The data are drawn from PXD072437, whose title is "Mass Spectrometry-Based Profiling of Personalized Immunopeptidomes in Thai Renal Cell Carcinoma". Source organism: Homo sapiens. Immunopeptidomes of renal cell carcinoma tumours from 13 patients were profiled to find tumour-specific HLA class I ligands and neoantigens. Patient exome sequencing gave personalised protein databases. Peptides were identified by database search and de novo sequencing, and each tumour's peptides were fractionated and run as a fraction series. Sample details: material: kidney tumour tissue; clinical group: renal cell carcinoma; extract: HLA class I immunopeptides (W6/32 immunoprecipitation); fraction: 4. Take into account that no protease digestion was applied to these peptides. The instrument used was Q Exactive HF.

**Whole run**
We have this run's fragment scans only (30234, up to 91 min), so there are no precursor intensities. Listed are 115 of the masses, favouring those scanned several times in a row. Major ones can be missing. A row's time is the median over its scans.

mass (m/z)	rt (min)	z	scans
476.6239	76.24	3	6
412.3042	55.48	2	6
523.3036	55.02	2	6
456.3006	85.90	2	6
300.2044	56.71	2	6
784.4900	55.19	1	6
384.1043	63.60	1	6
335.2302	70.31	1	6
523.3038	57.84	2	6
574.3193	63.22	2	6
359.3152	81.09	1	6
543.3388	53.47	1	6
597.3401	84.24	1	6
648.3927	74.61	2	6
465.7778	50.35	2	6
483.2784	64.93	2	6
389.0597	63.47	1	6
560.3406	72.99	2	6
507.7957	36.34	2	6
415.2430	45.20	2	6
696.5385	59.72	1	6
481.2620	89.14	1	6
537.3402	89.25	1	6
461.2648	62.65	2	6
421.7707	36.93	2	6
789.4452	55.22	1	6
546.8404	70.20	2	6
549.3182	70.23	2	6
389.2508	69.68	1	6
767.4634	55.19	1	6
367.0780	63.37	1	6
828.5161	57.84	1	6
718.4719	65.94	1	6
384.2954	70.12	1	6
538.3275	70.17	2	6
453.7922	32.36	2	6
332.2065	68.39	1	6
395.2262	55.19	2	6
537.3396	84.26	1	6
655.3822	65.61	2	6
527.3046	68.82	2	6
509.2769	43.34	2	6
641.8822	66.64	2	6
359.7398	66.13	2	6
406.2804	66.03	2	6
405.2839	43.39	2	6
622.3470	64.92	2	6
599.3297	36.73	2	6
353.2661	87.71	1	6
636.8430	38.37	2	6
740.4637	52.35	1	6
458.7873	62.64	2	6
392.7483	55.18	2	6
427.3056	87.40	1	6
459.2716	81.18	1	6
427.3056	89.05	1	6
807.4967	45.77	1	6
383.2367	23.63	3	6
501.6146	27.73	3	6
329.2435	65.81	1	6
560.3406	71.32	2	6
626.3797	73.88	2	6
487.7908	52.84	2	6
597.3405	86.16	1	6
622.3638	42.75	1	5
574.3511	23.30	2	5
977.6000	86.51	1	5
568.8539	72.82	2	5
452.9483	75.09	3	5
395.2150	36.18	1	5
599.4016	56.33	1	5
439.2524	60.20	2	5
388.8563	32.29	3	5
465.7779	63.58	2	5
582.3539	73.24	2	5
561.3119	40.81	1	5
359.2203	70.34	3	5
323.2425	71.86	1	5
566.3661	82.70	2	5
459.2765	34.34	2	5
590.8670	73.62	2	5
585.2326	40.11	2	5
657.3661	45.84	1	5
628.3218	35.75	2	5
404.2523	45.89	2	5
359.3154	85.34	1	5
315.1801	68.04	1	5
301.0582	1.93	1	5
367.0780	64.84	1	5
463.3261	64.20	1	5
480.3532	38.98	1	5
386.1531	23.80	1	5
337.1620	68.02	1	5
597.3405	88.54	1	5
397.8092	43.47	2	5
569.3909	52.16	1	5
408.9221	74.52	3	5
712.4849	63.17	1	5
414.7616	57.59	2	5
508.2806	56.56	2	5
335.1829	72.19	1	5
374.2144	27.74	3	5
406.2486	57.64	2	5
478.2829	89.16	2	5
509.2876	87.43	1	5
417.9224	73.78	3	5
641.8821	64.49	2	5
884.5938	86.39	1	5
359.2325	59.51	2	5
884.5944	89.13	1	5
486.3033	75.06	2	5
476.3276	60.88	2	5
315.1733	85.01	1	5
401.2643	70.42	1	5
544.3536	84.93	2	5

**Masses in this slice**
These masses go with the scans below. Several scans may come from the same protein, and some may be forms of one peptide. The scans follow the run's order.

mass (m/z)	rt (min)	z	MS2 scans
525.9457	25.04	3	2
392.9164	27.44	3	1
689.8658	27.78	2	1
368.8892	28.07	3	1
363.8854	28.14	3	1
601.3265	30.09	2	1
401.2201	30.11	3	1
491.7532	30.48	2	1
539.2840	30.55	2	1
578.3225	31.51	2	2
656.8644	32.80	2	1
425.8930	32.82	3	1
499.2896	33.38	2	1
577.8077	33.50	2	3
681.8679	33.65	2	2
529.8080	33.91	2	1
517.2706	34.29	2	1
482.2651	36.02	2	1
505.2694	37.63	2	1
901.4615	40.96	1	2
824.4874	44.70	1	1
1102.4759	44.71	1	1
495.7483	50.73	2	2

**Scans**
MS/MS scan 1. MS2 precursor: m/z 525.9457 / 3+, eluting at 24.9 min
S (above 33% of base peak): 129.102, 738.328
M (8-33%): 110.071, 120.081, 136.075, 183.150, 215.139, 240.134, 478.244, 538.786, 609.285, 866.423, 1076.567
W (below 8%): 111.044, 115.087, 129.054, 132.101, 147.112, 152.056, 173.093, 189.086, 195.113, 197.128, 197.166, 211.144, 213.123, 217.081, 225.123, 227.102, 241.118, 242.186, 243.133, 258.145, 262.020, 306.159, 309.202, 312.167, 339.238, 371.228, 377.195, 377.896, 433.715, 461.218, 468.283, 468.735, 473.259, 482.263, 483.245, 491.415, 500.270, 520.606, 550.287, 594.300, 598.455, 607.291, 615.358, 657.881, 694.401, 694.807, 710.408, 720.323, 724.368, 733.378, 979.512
Sequences that fit:
#1 KELEPLKEMTARM: confident, 99%
Protein: MOB kinase activator 3A (MOB3A, Q96BX8)
Assigned peaks:
240.134: b2-H2O
241.118: b2-NH3
258.145: b2
306.159: y2
339.238: internal PLK
371.228: b3
377.195: y3
433.715: y7++
461.218: y4-NH3
468.283: internal EPLK
478.244: y4
482.263: b4-H2O
483.245: b4-NH3
500.270: b4
538.786: y9++
594.300: y10-H2O++
609.285: y5
710.408: b6
720.323: y6-H2O
724.368: y12++
738.328: y6
866.423: y7
979.512: y8
1076.567: y9

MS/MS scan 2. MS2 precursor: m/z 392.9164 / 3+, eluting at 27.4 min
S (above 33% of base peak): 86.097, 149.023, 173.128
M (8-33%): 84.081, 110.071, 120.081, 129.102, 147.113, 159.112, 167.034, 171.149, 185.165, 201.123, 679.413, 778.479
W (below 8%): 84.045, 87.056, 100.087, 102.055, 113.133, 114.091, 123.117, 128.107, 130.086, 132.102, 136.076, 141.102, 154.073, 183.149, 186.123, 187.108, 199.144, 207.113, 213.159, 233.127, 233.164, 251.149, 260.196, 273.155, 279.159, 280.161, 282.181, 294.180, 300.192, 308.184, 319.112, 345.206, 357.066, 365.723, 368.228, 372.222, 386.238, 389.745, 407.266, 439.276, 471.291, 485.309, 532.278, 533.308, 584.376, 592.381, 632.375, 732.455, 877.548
Sequences that fit:
#1 VSIVVSGKIFK: confident, 99%
Protein: Zinc finger and BTB domain-containing protein 10 (ZBTB10, Q96DT7)
Assigned peaks:
84.081: immonium K-NH3
86.097: immonium L/I
120.081: immonium F
129.102: y1-H2O
130.086: y1-NH3
147.113: y1
159.112: a2
187.108: b2
273.155: internal SGK
282.181: b3-H2O
294.180: y2
300.192: b3
372.222: internal VSGK
386.238: internal SGKI
389.745: y7++
407.266: y3
439.276: y8++
592.381: y5
679.413: y6
778.479: y7
877.548: y8

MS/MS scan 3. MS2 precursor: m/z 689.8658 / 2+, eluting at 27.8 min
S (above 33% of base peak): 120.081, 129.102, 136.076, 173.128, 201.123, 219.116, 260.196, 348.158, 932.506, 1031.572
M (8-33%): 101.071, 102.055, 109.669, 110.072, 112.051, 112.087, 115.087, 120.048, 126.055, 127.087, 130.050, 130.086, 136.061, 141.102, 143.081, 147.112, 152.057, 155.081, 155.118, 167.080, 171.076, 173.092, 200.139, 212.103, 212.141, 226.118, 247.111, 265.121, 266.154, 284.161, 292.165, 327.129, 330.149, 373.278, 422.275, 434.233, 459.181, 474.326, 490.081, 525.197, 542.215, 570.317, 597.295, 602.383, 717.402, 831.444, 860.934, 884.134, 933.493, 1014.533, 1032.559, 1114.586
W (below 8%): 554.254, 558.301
Sequences that fit:
#1 SLM[Oxidation]VTNDGATILK: confident, 99%
Protein: T-complex protein 1 subunit beta (CCT2, P78371)
Assigned peaks:
129.102: y1-H2O
130.086: y1-NH3
147.112: y1
173.128: a2
201.123: b2
260.196: y2
284.161: b3-CH4SO
330.149: b3-H2O
348.158: b3
373.278: y3
474.326: y4
602.383: y6
717.402: y7
831.444: y8
932.506: y9
1014.533: y10-NH3
1031.572: y10

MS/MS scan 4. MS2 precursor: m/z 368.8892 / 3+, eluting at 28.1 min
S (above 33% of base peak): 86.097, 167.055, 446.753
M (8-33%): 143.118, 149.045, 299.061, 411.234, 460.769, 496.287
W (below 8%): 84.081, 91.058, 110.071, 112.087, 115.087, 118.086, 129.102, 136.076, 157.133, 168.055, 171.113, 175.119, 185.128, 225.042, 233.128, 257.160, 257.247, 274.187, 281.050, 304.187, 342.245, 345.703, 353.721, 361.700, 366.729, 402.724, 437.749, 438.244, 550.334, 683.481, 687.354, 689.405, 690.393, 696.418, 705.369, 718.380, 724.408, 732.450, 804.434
Sequences that fit:
#1 IAVDRYLRV: confident, 99%
Protein: Adenosine receptor A1 (ADORA1, P30542) (or a close relative)
Assigned peaks:
86.097: immonium L/I
112.087: immonium R-NH3
118.086: y1
136.076: immonium Y
143.118: internal AV-CO
157.133: a2
171.113: internal AV
185.128: b2
257.160: y2-NH3
274.187: y2
353.721: y5++
402.724: y6-NH3++
411.234: y6++
460.769: y7++
496.287: y8++
550.334: y4
689.405: y5-NH3
804.434: y6-NH3

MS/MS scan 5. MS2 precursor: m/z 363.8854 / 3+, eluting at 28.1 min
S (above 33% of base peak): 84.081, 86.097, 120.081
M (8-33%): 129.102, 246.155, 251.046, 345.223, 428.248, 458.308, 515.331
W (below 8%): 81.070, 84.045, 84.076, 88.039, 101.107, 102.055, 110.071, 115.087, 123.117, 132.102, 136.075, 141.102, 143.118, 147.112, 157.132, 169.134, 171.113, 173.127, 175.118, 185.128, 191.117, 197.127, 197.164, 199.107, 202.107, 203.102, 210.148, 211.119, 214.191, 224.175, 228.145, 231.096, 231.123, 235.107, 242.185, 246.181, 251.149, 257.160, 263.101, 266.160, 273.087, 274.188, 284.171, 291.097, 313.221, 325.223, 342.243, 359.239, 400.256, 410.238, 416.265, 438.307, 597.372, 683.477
Sequences that fit:
#1 KIADFGLARV: confident, 99%
Protein: Tyrosine-protein kinase HCK (HCK, P08631) (or a close relative)
Assigned peaks:
84.081: immonium K-NH3
86.097: immonium L/I
88.039: immonium D
101.107: a1
120.081: immonium F
143.118: internal GL-CO
157.132: internal IA-CO
171.113: internal GL
185.128: internal IA
214.191: a2
224.175: b2-H2O
228.145: internal AR
235.107: internal DF-CO
242.185: b2
257.160: y2-NH3
263.101: internal DF
274.188: y2
313.221: b3
345.223: y3
400.256: a4
410.238: b4-H2O
428.248: b4
458.308: y4
515.331: y5

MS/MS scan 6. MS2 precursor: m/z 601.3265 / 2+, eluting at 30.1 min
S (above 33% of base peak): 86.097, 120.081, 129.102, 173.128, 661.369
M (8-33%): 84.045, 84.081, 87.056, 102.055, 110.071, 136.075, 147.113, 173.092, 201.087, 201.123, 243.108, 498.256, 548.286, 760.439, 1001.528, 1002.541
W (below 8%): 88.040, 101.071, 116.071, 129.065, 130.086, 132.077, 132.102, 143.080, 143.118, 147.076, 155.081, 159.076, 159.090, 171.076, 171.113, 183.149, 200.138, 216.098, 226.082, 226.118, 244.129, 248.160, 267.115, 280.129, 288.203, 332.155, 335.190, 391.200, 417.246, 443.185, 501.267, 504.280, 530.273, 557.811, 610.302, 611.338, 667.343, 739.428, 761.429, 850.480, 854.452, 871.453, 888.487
Sequences that fit:
#1 SIFDKIYSTK: confident, 99%
Protein: Vascular endothelial growth factor receptor 1 (FLT1, P17948)
Assigned peaks:
84.081: immonium K-NH3
86.097: immonium L/I
88.040: immonium D
120.081: immonium F
129.102: y1-H2O
130.086: y1-NH3
136.075: immonium Y
147.113: y1
173.128: a2
201.123: b2
244.129: internal DK
248.160: y2
335.190: y3
391.200: internal FDK
498.256: y4
501.267: y8++
504.280: internal IFDK
557.811: y9++
611.338: y5
739.428: y6
854.452: y7
1001.528: y8

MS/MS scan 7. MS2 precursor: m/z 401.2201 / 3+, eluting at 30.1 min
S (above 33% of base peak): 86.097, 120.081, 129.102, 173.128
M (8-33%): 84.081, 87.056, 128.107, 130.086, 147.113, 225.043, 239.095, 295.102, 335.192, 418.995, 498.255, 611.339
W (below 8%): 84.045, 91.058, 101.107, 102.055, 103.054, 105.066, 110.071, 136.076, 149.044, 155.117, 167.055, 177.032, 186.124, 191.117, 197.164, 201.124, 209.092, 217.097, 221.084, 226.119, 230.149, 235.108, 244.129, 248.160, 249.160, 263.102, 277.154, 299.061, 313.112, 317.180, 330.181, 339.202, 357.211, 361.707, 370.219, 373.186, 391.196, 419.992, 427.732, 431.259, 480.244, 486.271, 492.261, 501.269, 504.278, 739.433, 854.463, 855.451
Same neutral mass as scan 6, in a different charge state and at about the same time. Recurring here: that scan's y1, y2, y3, y4, y5, y6, y7 and y8++.
Sequences that fit:
#1 SIFDKIYSTK: confident, 99%
Protein: Vascular endothelial growth factor receptor 1 (FLT1, P17948)
Assigned peaks:
84.081: immonium K-NH3
86.097: immonium L/I
101.107: immonium K
120.081: immonium F
129.102: y1-H2O
130.086: y1-NH3
136.076: immonium Y
147.113: y1
173.128: a2
201.124: b2
230.149: y2-H2O
235.108: internal FD-CO
244.129: internal DK
248.160: y2
249.160: internal IY-CO
263.102: internal FD
277.154: internal IY
317.180: y3-H2O
330.181: b3-H2O
335.192: y3
357.211: internal DKI
361.707: y6-NH3++
370.219: y6++
391.196: internal FDK
427.732: y7++
480.244: y4-H2O
492.261: y8-H2O++
498.255: y4
501.269: y8++
504.278: internal IFDK
611.339: y5
739.433: y6
854.463: y7

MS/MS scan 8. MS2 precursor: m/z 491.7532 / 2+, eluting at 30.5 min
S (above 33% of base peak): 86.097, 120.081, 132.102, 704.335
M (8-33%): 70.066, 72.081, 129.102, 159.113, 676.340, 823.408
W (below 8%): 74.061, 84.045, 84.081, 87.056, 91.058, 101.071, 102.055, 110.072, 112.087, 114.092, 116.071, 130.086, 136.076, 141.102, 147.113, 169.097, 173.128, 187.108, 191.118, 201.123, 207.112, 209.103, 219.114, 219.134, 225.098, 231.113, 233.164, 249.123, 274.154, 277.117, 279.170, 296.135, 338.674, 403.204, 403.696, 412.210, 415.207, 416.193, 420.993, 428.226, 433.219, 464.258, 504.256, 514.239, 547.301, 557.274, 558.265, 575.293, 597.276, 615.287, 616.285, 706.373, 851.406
Sequences that fit:
#1 FERAAEFL: confident, 98%
Protein: Protein phosphatase 1 regulatory subunit 12C (PPP1R12C, Q9BZL4)
Assigned peaks:
84.045: immonium E-H2O
86.097: immonium L/I
102.055: immonium E
112.087: immonium R-NH3
114.092: y1-H2O
120.081: immonium F
132.102: y1
249.123: a2
277.117: b2
279.170: y2
415.207: b3-H2O
416.193: b3-NH3
428.226: internal ERAA
433.219: b3
504.256: b4
547.301: a5
558.265: b5-NH3
575.293: b5
676.340: a6
704.335: b6
823.408: a7
851.406: b7

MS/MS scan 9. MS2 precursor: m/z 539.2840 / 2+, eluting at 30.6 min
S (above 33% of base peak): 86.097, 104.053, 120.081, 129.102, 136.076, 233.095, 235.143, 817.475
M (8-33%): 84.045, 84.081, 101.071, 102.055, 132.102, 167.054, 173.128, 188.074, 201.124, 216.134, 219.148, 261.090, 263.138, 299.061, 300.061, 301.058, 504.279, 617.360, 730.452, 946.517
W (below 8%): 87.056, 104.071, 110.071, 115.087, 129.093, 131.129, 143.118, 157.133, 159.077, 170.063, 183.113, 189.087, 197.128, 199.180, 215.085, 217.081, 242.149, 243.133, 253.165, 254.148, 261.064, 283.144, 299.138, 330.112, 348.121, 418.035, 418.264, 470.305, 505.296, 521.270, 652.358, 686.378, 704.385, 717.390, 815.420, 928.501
Sequences that fit:
#1 MESIIRSEL: confident, 99%
Protein: Forkhead box protein O3 (FOXO3, O43524)
Assigned peaks:
84.045: immonium E-H2O
86.097: immonium L/I
102.055: immonium E
104.053: immonium M
132.102: y1
173.128: internal SI-CO
183.113: internal SI-H2O
189.087: internal ES-CO
201.124: internal SI
217.081: internal ES
233.095: a2
243.133: y2-H2O
261.090: b2
330.112: b3-H2O
348.121: b3
470.305: internal SIIR
504.279: y4
617.360: y5
817.475: y7
928.501: y8-H2O
946.517: y8

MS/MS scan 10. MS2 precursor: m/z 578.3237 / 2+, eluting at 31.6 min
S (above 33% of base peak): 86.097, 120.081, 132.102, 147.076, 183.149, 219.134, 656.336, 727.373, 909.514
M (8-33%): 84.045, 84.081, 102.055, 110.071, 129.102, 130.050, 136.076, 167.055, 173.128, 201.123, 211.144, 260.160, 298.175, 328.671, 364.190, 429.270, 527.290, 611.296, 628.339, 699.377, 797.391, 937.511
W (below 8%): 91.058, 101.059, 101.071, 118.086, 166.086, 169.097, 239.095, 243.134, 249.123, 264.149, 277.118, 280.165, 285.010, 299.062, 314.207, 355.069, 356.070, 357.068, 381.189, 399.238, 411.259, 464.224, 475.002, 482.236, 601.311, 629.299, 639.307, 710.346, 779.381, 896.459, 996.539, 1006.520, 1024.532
Sequences that fit:
#1 RELQEAPLSL: confident, 99%
Protein: GPI-anchor transamidase component GPAA1 (GPAA1, O43292)
Assigned peaks:
84.045: immonium E-H2O
86.097: immonium L/I
101.071: immonium Q
102.055: immonium E
132.102: y1
169.097: internal AP
183.149: internal PL-CO
201.123: y2-H2O
211.144: internal PL
219.134: y2
243.134: internal EL
280.165: internal PLS-H2O
298.175: internal PLS
314.207: y3-H2O
328.671: b5++
364.190: b6++
399.238: b3
411.259: y4-H2O
429.270: y4
527.290: b4
628.339: a5
639.307: b5-NH3
656.336: b5
699.377: a6
710.346: b6-NH3
727.373: b6
909.514: a8
937.511: b8
1024.532: b9

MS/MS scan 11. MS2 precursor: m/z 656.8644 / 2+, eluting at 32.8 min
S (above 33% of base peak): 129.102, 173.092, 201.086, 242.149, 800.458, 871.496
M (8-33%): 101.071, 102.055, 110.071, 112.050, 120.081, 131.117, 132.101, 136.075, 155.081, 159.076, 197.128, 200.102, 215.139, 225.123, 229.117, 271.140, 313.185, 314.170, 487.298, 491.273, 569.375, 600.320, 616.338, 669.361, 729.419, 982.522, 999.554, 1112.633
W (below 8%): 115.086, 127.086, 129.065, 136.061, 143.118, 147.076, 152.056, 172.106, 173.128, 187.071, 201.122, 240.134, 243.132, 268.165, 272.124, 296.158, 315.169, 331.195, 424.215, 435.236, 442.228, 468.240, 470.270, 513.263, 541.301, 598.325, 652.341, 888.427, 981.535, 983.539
Sequences that fit:
#1 AELQAALERQAL: confident, 99%
Protein: G0/G1 switch protein 2 (G0S2, P27469)
Assigned peaks:
101.071: immonium Q
102.055: immonium E
132.101: y1
172.106: internal QA-CO
173.092: a2
200.102: internal QA
201.086: b2
215.139: internal EL-CO
225.123: internal EL-H2O
242.149: internal LQ
243.132: internal EL
271.140: internal QAA
296.158: b3-H2O
313.185: y3-H2O
314.170: b3
331.195: y3
424.215: b4-H2O
442.228: b4
470.270: y4-NH3
487.298: y4
491.273: y9-H2O++
513.263: b5
598.325: y5-H2O
616.338: y5
729.419: y6
800.458: y7
871.496: y8
981.535: y9-H2O
982.522: b9
999.554: y9
1112.633: y10

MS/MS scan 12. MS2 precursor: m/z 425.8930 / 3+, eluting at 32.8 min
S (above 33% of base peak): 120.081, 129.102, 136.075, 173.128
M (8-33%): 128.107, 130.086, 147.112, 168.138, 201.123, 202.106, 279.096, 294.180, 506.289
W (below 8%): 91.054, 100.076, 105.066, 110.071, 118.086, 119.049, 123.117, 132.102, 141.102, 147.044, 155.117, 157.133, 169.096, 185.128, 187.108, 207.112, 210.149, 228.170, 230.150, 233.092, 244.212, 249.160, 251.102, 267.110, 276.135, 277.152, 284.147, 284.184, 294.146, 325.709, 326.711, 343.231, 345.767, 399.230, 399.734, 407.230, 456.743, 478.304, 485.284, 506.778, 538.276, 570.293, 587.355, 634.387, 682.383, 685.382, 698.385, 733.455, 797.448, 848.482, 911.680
Sequences that fit:
#1 SIYDVKYLM[Oxidation]K: confident, 99%
Protein: CCR4-NOT transcription complex subunit 8 (CNOT8, Q9UFF9)
Assigned peaks:
129.102: y1-H2O
130.086: y1-NH3
136.075: immonium Y
147.112: y1
173.128: a2
201.123: b2
228.170: internal VK
230.150: y2-CH4SO
249.160: internal IY-CO
251.102: internal YD-CO
276.135: y2-H2O
277.152: internal IY
279.096: internal YD
294.146: y2
343.231: y3-CH4SO
399.230: y6++
407.230: y3
456.743: y7++
538.276: y8++
570.293: y4
634.387: y5-CH4SO
698.385: y5
733.455: y6-CH4SO
797.448: y6
848.482: y7-CH4SO

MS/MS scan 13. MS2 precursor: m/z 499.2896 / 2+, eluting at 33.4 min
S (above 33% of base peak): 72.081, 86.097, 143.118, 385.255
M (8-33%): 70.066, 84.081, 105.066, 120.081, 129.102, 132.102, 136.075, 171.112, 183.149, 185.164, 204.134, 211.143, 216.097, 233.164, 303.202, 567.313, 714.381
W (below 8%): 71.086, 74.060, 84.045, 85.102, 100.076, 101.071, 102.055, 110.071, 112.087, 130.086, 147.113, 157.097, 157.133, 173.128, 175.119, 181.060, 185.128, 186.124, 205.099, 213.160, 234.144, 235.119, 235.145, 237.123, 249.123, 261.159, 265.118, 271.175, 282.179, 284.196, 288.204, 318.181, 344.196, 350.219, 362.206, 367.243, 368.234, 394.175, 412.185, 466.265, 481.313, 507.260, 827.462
Sequences that fit:
#1 AVLFTYVGK: confident, 99%
Protein: Fatty-acid amide hydrolase 1 (FAAH, O00519)
Assigned peaks:
72.081: immonium V
74.060: immonium T
84.081: immonium K-NH3
86.097: immonium L/I
120.081: immonium F
129.102: y1-H2O
130.086: y1-NH3
136.075: immonium Y
143.118: a2
147.113: y1
157.097: internal VG
171.112: b2
185.164: internal VL-CO
186.124: y2-H2O
204.134: y2
213.160: internal VL
233.164: internal LF-CO
237.123: internal TY-CO
249.123: internal FT
261.159: internal LF
265.118: internal TY
284.196: b3
303.202: y3
344.196: internal LFT-H2O
362.206: internal LFT
394.175: internal FTY-H2O
412.185: internal FTY
466.265: y4
567.313: y5
714.381: y6
827.462: y7

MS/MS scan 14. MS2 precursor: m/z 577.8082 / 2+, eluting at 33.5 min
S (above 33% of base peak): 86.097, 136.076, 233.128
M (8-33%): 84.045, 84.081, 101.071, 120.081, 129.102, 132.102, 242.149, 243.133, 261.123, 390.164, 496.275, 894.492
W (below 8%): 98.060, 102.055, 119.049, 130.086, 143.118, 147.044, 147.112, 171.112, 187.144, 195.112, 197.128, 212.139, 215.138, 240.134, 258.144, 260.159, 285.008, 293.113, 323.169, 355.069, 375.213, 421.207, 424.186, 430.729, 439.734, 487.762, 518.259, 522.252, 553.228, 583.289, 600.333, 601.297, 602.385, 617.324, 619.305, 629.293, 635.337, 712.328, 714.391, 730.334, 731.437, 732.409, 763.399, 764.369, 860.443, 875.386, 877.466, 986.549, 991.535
Sequences that fit:
#1 YPYEKTLQL: confident, 99%
Protein: Hydrocephalus-inducing protein homolog (HYDIN, Q4G0P3)
Assigned peaks:
84.045: immonium E-H2O
84.081: immonium K-NH3
86.097: immonium L/I
101.071: immonium Q
102.055: immonium E
132.102: y1
136.076: immonium Y
187.144: internal TL-CO
197.128: internal TL-H2O
215.138: internal TL
233.128: a2
240.134: internal EK-H2O
242.149: y2-H2O
243.133: y2-NH3
258.144: internal EK
260.159: y2
261.123: b2
293.113: internal YE
390.164: internal PYE
421.207: internal YEK
424.186: b3
487.762: y8-NH3++
496.275: y8++
518.259: internal PYEK
522.252: internal YEKT
553.228: b4
602.385: y5
619.305: internal PYEKT
877.466: y7-NH3
894.492: y7
991.535: y8

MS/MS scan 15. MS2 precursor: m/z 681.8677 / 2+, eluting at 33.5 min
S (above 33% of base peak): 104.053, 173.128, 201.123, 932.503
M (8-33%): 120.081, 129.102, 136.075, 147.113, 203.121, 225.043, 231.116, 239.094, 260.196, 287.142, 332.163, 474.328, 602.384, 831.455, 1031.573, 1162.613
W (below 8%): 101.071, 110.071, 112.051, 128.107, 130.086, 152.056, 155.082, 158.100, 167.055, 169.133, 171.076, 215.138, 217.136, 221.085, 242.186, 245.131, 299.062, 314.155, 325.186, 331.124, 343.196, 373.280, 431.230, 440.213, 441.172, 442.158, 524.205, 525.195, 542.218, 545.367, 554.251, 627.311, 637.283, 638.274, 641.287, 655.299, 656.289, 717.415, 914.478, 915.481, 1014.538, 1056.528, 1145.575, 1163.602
Relative to scan 3, the neutral mass is about 16.00 Da lighter. The peaks in common include scan 3's y2, y3, y4, y6, y7, y8, y9 and y10. Shifted by that mass: that scan's b3 to 332.163.
Sequences that fit:
#1 SLMVTNDGATILK: confident, 99%
Protein: T-complex protein 1 subunit beta (CCT2, P78371)
Assigned peaks:
104.053: immonium M
129.102: y1-H2O
130.086: y1-NH3
147.113: y1
173.128: a2
201.123: b2
203.121: internal MV-CO
215.138: internal TI
217.136: internal LM-CO
231.116: internal MV
242.186: y2-H2O
245.131: internal LM
260.196: y2
314.155: b3-H2O
331.124: internal TND
332.163: b3
343.196: internal GATI
373.280: y3
431.230: b4
474.328: y4
545.367: y5
602.384: y6
717.415: y7
831.455: y8
915.481: y9-NH3
932.503: y9
1014.538: y10-NH3
1031.573: y10
1145.575: y11-NH3
1162.613: y11

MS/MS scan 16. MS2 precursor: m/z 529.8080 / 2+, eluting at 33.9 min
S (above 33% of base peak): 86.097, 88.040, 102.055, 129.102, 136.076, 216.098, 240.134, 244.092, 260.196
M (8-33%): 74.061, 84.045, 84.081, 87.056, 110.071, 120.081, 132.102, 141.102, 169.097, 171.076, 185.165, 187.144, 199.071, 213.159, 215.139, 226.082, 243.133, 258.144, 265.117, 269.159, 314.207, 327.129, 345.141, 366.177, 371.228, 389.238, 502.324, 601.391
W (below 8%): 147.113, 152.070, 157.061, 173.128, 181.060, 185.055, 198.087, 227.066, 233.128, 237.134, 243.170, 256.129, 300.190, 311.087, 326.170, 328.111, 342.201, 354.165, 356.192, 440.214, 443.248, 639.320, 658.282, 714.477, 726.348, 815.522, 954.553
Sequences that fit:
#1 NETLVIEKL: confident, 99%
Protein: Ewing's tumor-associated antigen 1 (ETAA1, Q9NY74)
Assigned peaks:
74.061: immonium T
84.045: immonium E-H2O
84.081: immonium K-NH3
86.097: immonium L/I
87.056: a1
102.055: immonium E
132.102: y1
216.098: a2
226.082: b2-H2O
227.066: b2-NH3
243.170: y2-NH3
244.092: b2
260.196: y2
314.207: internal TLV
327.129: b3-H2O
328.111: b3-NH3
342.201: internal VIE
345.141: b3
371.228: y3-H2O
389.238: y3
440.214: b4-H2O
443.248: internal ETLV
502.324: y4
601.391: y5
714.477: y6
815.522: y7

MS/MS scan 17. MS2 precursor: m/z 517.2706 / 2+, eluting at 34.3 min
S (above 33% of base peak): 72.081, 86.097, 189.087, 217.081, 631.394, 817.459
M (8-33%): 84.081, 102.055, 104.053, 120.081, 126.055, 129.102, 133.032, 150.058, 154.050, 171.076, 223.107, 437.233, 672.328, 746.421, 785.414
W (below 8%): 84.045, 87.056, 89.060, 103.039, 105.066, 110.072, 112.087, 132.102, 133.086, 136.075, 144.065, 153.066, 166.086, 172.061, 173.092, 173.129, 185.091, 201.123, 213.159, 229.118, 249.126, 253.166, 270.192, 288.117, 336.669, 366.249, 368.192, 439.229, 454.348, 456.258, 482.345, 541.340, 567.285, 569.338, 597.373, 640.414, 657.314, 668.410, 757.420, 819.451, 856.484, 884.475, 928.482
Sequences that fit:
#1 SEADLRIVM: confident, 99%
Protein: Rho GTPase-activating protein 5 (ARHGAP5, Q13017)
Assigned peaks:
72.081: immonium V
84.045: immonium E-H2O
86.097: immonium L/I
102.055: immonium E
104.053: immonium M
112.087: immonium R-NH3
150.058: y1
189.087: a2
201.123: internal DL-CO
213.159: internal IV
217.081: b2
229.118: internal DL
249.126: y2
270.192: internal LR
288.117: b3
336.669: b6++
456.258: internal ADLR
482.345: internal LRIV
631.394: y5
672.328: b6
746.421: y6
757.420: a7
785.414: b7
817.459: y7
856.484: a8
884.475: b8
928.482: y8-H2O

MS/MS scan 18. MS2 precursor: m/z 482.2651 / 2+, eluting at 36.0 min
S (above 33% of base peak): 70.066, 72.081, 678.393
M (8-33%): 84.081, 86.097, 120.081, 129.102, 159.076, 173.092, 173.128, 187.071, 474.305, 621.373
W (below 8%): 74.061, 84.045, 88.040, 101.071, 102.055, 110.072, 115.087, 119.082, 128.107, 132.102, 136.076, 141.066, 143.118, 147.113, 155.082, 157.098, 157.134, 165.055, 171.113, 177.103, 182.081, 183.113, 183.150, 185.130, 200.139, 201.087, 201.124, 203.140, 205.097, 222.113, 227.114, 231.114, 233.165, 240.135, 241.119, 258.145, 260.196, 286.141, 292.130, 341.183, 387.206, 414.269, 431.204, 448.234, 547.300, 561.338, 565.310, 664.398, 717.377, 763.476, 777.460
Sequences that fit:
#1 DAVGFSRVI: confident, 99%
Protein: Poly(A)-specific ribonuclease PARN (PARN, O95453)
Assigned peaks:
72.081: immonium V
86.097: immonium L/I
88.040: a1
120.081: immonium F
129.102: internal VG-CO
132.102: y1
143.118: internal AV-CO
157.098: internal VG
159.076: a2
171.113: internal AV
177.103: internal GF-CO
187.071: b2
205.097: internal GF
258.145: a3
286.141: b3
292.130: internal GFS
448.234: internal GFSR
474.305: y4
621.373: y5
678.393: y6
777.460: y7

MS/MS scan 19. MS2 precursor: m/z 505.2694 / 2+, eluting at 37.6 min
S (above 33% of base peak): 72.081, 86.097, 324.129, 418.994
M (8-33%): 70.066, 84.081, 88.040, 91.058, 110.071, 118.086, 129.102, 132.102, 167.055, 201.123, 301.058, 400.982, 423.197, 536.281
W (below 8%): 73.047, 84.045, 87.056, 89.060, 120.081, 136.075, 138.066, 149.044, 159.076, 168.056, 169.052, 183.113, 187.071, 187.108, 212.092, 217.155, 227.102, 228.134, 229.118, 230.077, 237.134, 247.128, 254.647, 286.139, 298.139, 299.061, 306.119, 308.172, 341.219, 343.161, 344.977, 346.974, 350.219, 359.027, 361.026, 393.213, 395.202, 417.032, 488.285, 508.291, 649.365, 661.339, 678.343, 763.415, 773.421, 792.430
Sequences that fit:
#1 DAHVILNDI: confident, 99%
Protein: Integrin-linked kinase-associated serine/threonine phosphatase 2C (ILKAP, Q9H0C8)
Assigned peaks:
72.081: immonium V
86.097: immonium L/I
87.056: immonium N
88.040: a1
110.071: immonium H
132.102: y1
159.076: a2
187.071: b2
228.134: internal LN
229.118: y2-H2O
230.077: internal ND
237.134: internal HV
247.128: y2
306.119: b3-H2O
308.172: internal AHV
324.129: b3
341.219: internal ILN
343.161: y3-H2O
350.219: internal HVI
395.202: a4
423.197: b4
536.281: b5
649.365: b6
763.415: b7

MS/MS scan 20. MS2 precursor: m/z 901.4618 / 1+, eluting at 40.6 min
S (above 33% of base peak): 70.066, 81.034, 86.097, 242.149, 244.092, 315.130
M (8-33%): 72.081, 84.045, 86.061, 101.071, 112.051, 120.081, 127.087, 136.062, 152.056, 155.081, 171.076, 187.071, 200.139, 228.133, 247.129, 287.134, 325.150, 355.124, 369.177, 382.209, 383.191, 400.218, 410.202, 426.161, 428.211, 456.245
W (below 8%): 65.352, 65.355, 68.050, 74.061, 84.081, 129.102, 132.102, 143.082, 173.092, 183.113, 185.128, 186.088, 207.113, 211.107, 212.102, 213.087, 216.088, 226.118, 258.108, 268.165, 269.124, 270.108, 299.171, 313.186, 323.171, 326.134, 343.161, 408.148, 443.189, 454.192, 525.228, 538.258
Sequences that fit:
#1 GEGALQVDL: confident, 99%
Protein: Splicing factor, arginine/serine-rich 19 (SCAF1, Q9H7N4)
Assigned peaks:
72.081: immonium V
84.045: immonium E-H2O
86.097: immonium L/I
101.071: immonium Q
132.102: y1
187.071: b2
242.149: internal GAL
244.092: b3
247.129: y2
258.108: internal EGA
287.134: a4
313.186: internal ALQ
315.130: b4
343.161: internal QVD
400.218: a5
410.202: b5-H2O
428.211: b5
456.245: y4-H2O
538.258: b6-H2O

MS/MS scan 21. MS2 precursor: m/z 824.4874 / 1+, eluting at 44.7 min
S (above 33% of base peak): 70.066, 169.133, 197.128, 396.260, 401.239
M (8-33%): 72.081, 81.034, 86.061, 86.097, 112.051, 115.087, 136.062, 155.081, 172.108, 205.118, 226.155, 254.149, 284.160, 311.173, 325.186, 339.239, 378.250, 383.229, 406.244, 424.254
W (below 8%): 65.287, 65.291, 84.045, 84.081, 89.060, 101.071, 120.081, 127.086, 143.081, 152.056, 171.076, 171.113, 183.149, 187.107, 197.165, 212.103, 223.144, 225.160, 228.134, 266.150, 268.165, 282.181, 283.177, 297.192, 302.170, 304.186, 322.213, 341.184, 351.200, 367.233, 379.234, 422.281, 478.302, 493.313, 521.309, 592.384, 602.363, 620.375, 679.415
Sequences that fit:
#1 GLGPVPVSV: confident, 99%
Protein: Plexin-A2 (PLXNA2, O75051)
Assigned peaks:
70.066: immonium P
72.081: immonium V
86.097: immonium L/I
171.113: b2
187.107: y2-H2O
205.118: y2
228.134: b3
254.149: internal GPV
266.150: internal PVS-H2O
268.165: internal LGP
284.160: internal PVS
297.192: a4
304.186: y3
325.186: b4
351.200: internal GPVP
367.233: internal LGPV
383.229: y4-H2O
396.260: a5
401.239: y4
406.244: b5-H2O
424.254: b5
493.313: a6
521.309: b6
592.384: a7
602.363: b7-H2O
620.375: b7

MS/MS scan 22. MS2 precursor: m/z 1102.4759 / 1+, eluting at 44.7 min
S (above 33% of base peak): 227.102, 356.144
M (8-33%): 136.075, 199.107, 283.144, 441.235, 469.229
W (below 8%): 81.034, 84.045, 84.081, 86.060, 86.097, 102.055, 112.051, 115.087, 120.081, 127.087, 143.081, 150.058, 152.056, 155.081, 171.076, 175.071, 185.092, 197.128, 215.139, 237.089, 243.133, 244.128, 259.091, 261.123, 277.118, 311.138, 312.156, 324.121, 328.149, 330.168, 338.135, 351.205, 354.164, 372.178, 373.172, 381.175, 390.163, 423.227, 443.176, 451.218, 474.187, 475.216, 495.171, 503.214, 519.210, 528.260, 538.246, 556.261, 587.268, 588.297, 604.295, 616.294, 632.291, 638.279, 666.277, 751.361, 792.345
Sequences that fit:
#1 FYPEEISSM: probable, 90%
Protein: Heat shock 70 kDa protein 1-like (HSPA1L, P34931) (or a close relative)
Assigned peaks:
84.045: immonium E-H2O
86.097: immonium L/I
102.055: immonium E
120.081: immonium F
136.075: immonium Y
150.058: y1
237.089: y2
283.144: a2
311.138: b2
324.121: y3
638.279: a5
666.277: b5
792.345: y7

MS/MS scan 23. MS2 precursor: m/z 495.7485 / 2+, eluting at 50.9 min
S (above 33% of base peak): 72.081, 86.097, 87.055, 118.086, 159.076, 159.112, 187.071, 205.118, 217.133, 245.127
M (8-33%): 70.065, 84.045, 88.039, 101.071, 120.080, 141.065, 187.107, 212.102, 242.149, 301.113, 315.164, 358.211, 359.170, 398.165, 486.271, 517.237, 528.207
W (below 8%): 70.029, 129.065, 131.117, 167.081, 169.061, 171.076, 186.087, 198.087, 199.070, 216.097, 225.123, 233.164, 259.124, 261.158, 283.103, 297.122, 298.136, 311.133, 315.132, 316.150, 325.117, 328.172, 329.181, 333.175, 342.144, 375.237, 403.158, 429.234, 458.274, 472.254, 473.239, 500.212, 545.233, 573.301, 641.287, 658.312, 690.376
Sequences that fit:
#1 DANPFLQSV: confident, 99%
Protein: Mediator of RNA polymerase II transcription subunit 15 (MED15, Q96RN5)
Assigned peaks:
70.065: immonium P
72.081: immonium V
84.045: immonium Q-NH3
86.097: immonium L/I
87.055: immonium N
88.039: a1
101.071: immonium Q
118.086: y1
120.080: immonium F
159.076: a2
169.061: b2-H2O
186.087: internal AN
187.071: b2
187.107: y2-H2O
198.087: internal QS-H2O
205.118: y2
212.102: internal NP
216.097: internal QS
217.133: internal PF-CO
233.164: internal FL-CO
242.149: internal LQ
245.127: internal PF
261.158: internal FL
283.103: b3-H2O
301.113: b3
315.164: y3-H2O
316.150: y3-NH3
329.181: internal LQS
333.175: y3
358.211: internal PFL
359.170: internal NPF
398.165: b4
429.234: y4-NH3
472.254: internal NPFL
486.271: internal PFLQ
517.237: a5
528.207: b5-NH3
545.233: b5
573.301: internal PFLQS
641.287: b6-NH3
658.312: b6
690.376: y6

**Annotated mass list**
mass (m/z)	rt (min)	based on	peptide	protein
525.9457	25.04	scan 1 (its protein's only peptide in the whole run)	KELEPLKEMTARM	MOB3A (rests on one peptide)
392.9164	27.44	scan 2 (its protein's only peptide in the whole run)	VSIVVSGKIFK	ZBTB10 (rests on one peptide)
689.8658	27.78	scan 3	SLM[Oxidation]VTNDGATILK	CCT2
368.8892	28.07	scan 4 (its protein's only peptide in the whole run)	IAVDRYLRV	ADORA1 (or a close relative) (rests on one peptide)
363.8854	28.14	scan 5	KIADFGLARV	HCK (or a close relative)
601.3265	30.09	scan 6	SIFDKIYSTK	FLT1
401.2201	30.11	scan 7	SIFDKIYSTK	FLT1
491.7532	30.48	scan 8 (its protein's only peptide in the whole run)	FERAAEFL	PPP1R12C (rests on one peptide)
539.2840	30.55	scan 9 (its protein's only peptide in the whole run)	MESIIRSEL	FOXO3 (rests on one peptide)
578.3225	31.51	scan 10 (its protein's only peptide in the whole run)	RELQEAPLSL	GPAA1 (rests on one peptide)
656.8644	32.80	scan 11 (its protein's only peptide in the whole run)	AELQAALERQAL	G0S2 (rests on one peptide)
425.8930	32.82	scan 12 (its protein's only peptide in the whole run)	SIYDVKYLM[Oxidation]K	CNOT8 (rests on one peptide)
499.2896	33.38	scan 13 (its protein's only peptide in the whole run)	AVLFTYVGK	FAAH (rests on one peptide)
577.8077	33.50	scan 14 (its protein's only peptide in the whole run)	YPYEKTLQL	HYDIN (rests on one peptide)
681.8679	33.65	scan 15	SLMVTNDGATILK	CCT2
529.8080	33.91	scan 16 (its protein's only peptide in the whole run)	NETLVIEKL	ETAA1 (rests on one peptide)
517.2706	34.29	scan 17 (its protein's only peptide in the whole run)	SEADLRIVM	ARHGAP5 (rests on one peptide)
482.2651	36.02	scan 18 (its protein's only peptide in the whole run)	DAVGFSRVI	PARN (rests on one peptide)
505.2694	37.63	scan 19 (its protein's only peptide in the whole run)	DAHVILNDI	ILKAP (rests on one peptide)
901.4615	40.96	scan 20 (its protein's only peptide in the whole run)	GEGALQVDL	SCAF1 (rests on one peptide)
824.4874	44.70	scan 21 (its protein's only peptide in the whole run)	GLGPVPVSV	PLXNA2 (rests on one peptide)
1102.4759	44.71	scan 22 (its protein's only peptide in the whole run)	FYPEEISSM	HSPA1L (or a close relative) (rests on one peptide)
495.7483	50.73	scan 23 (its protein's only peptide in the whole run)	DANPFLQSV	MED15 (rests on one peptide)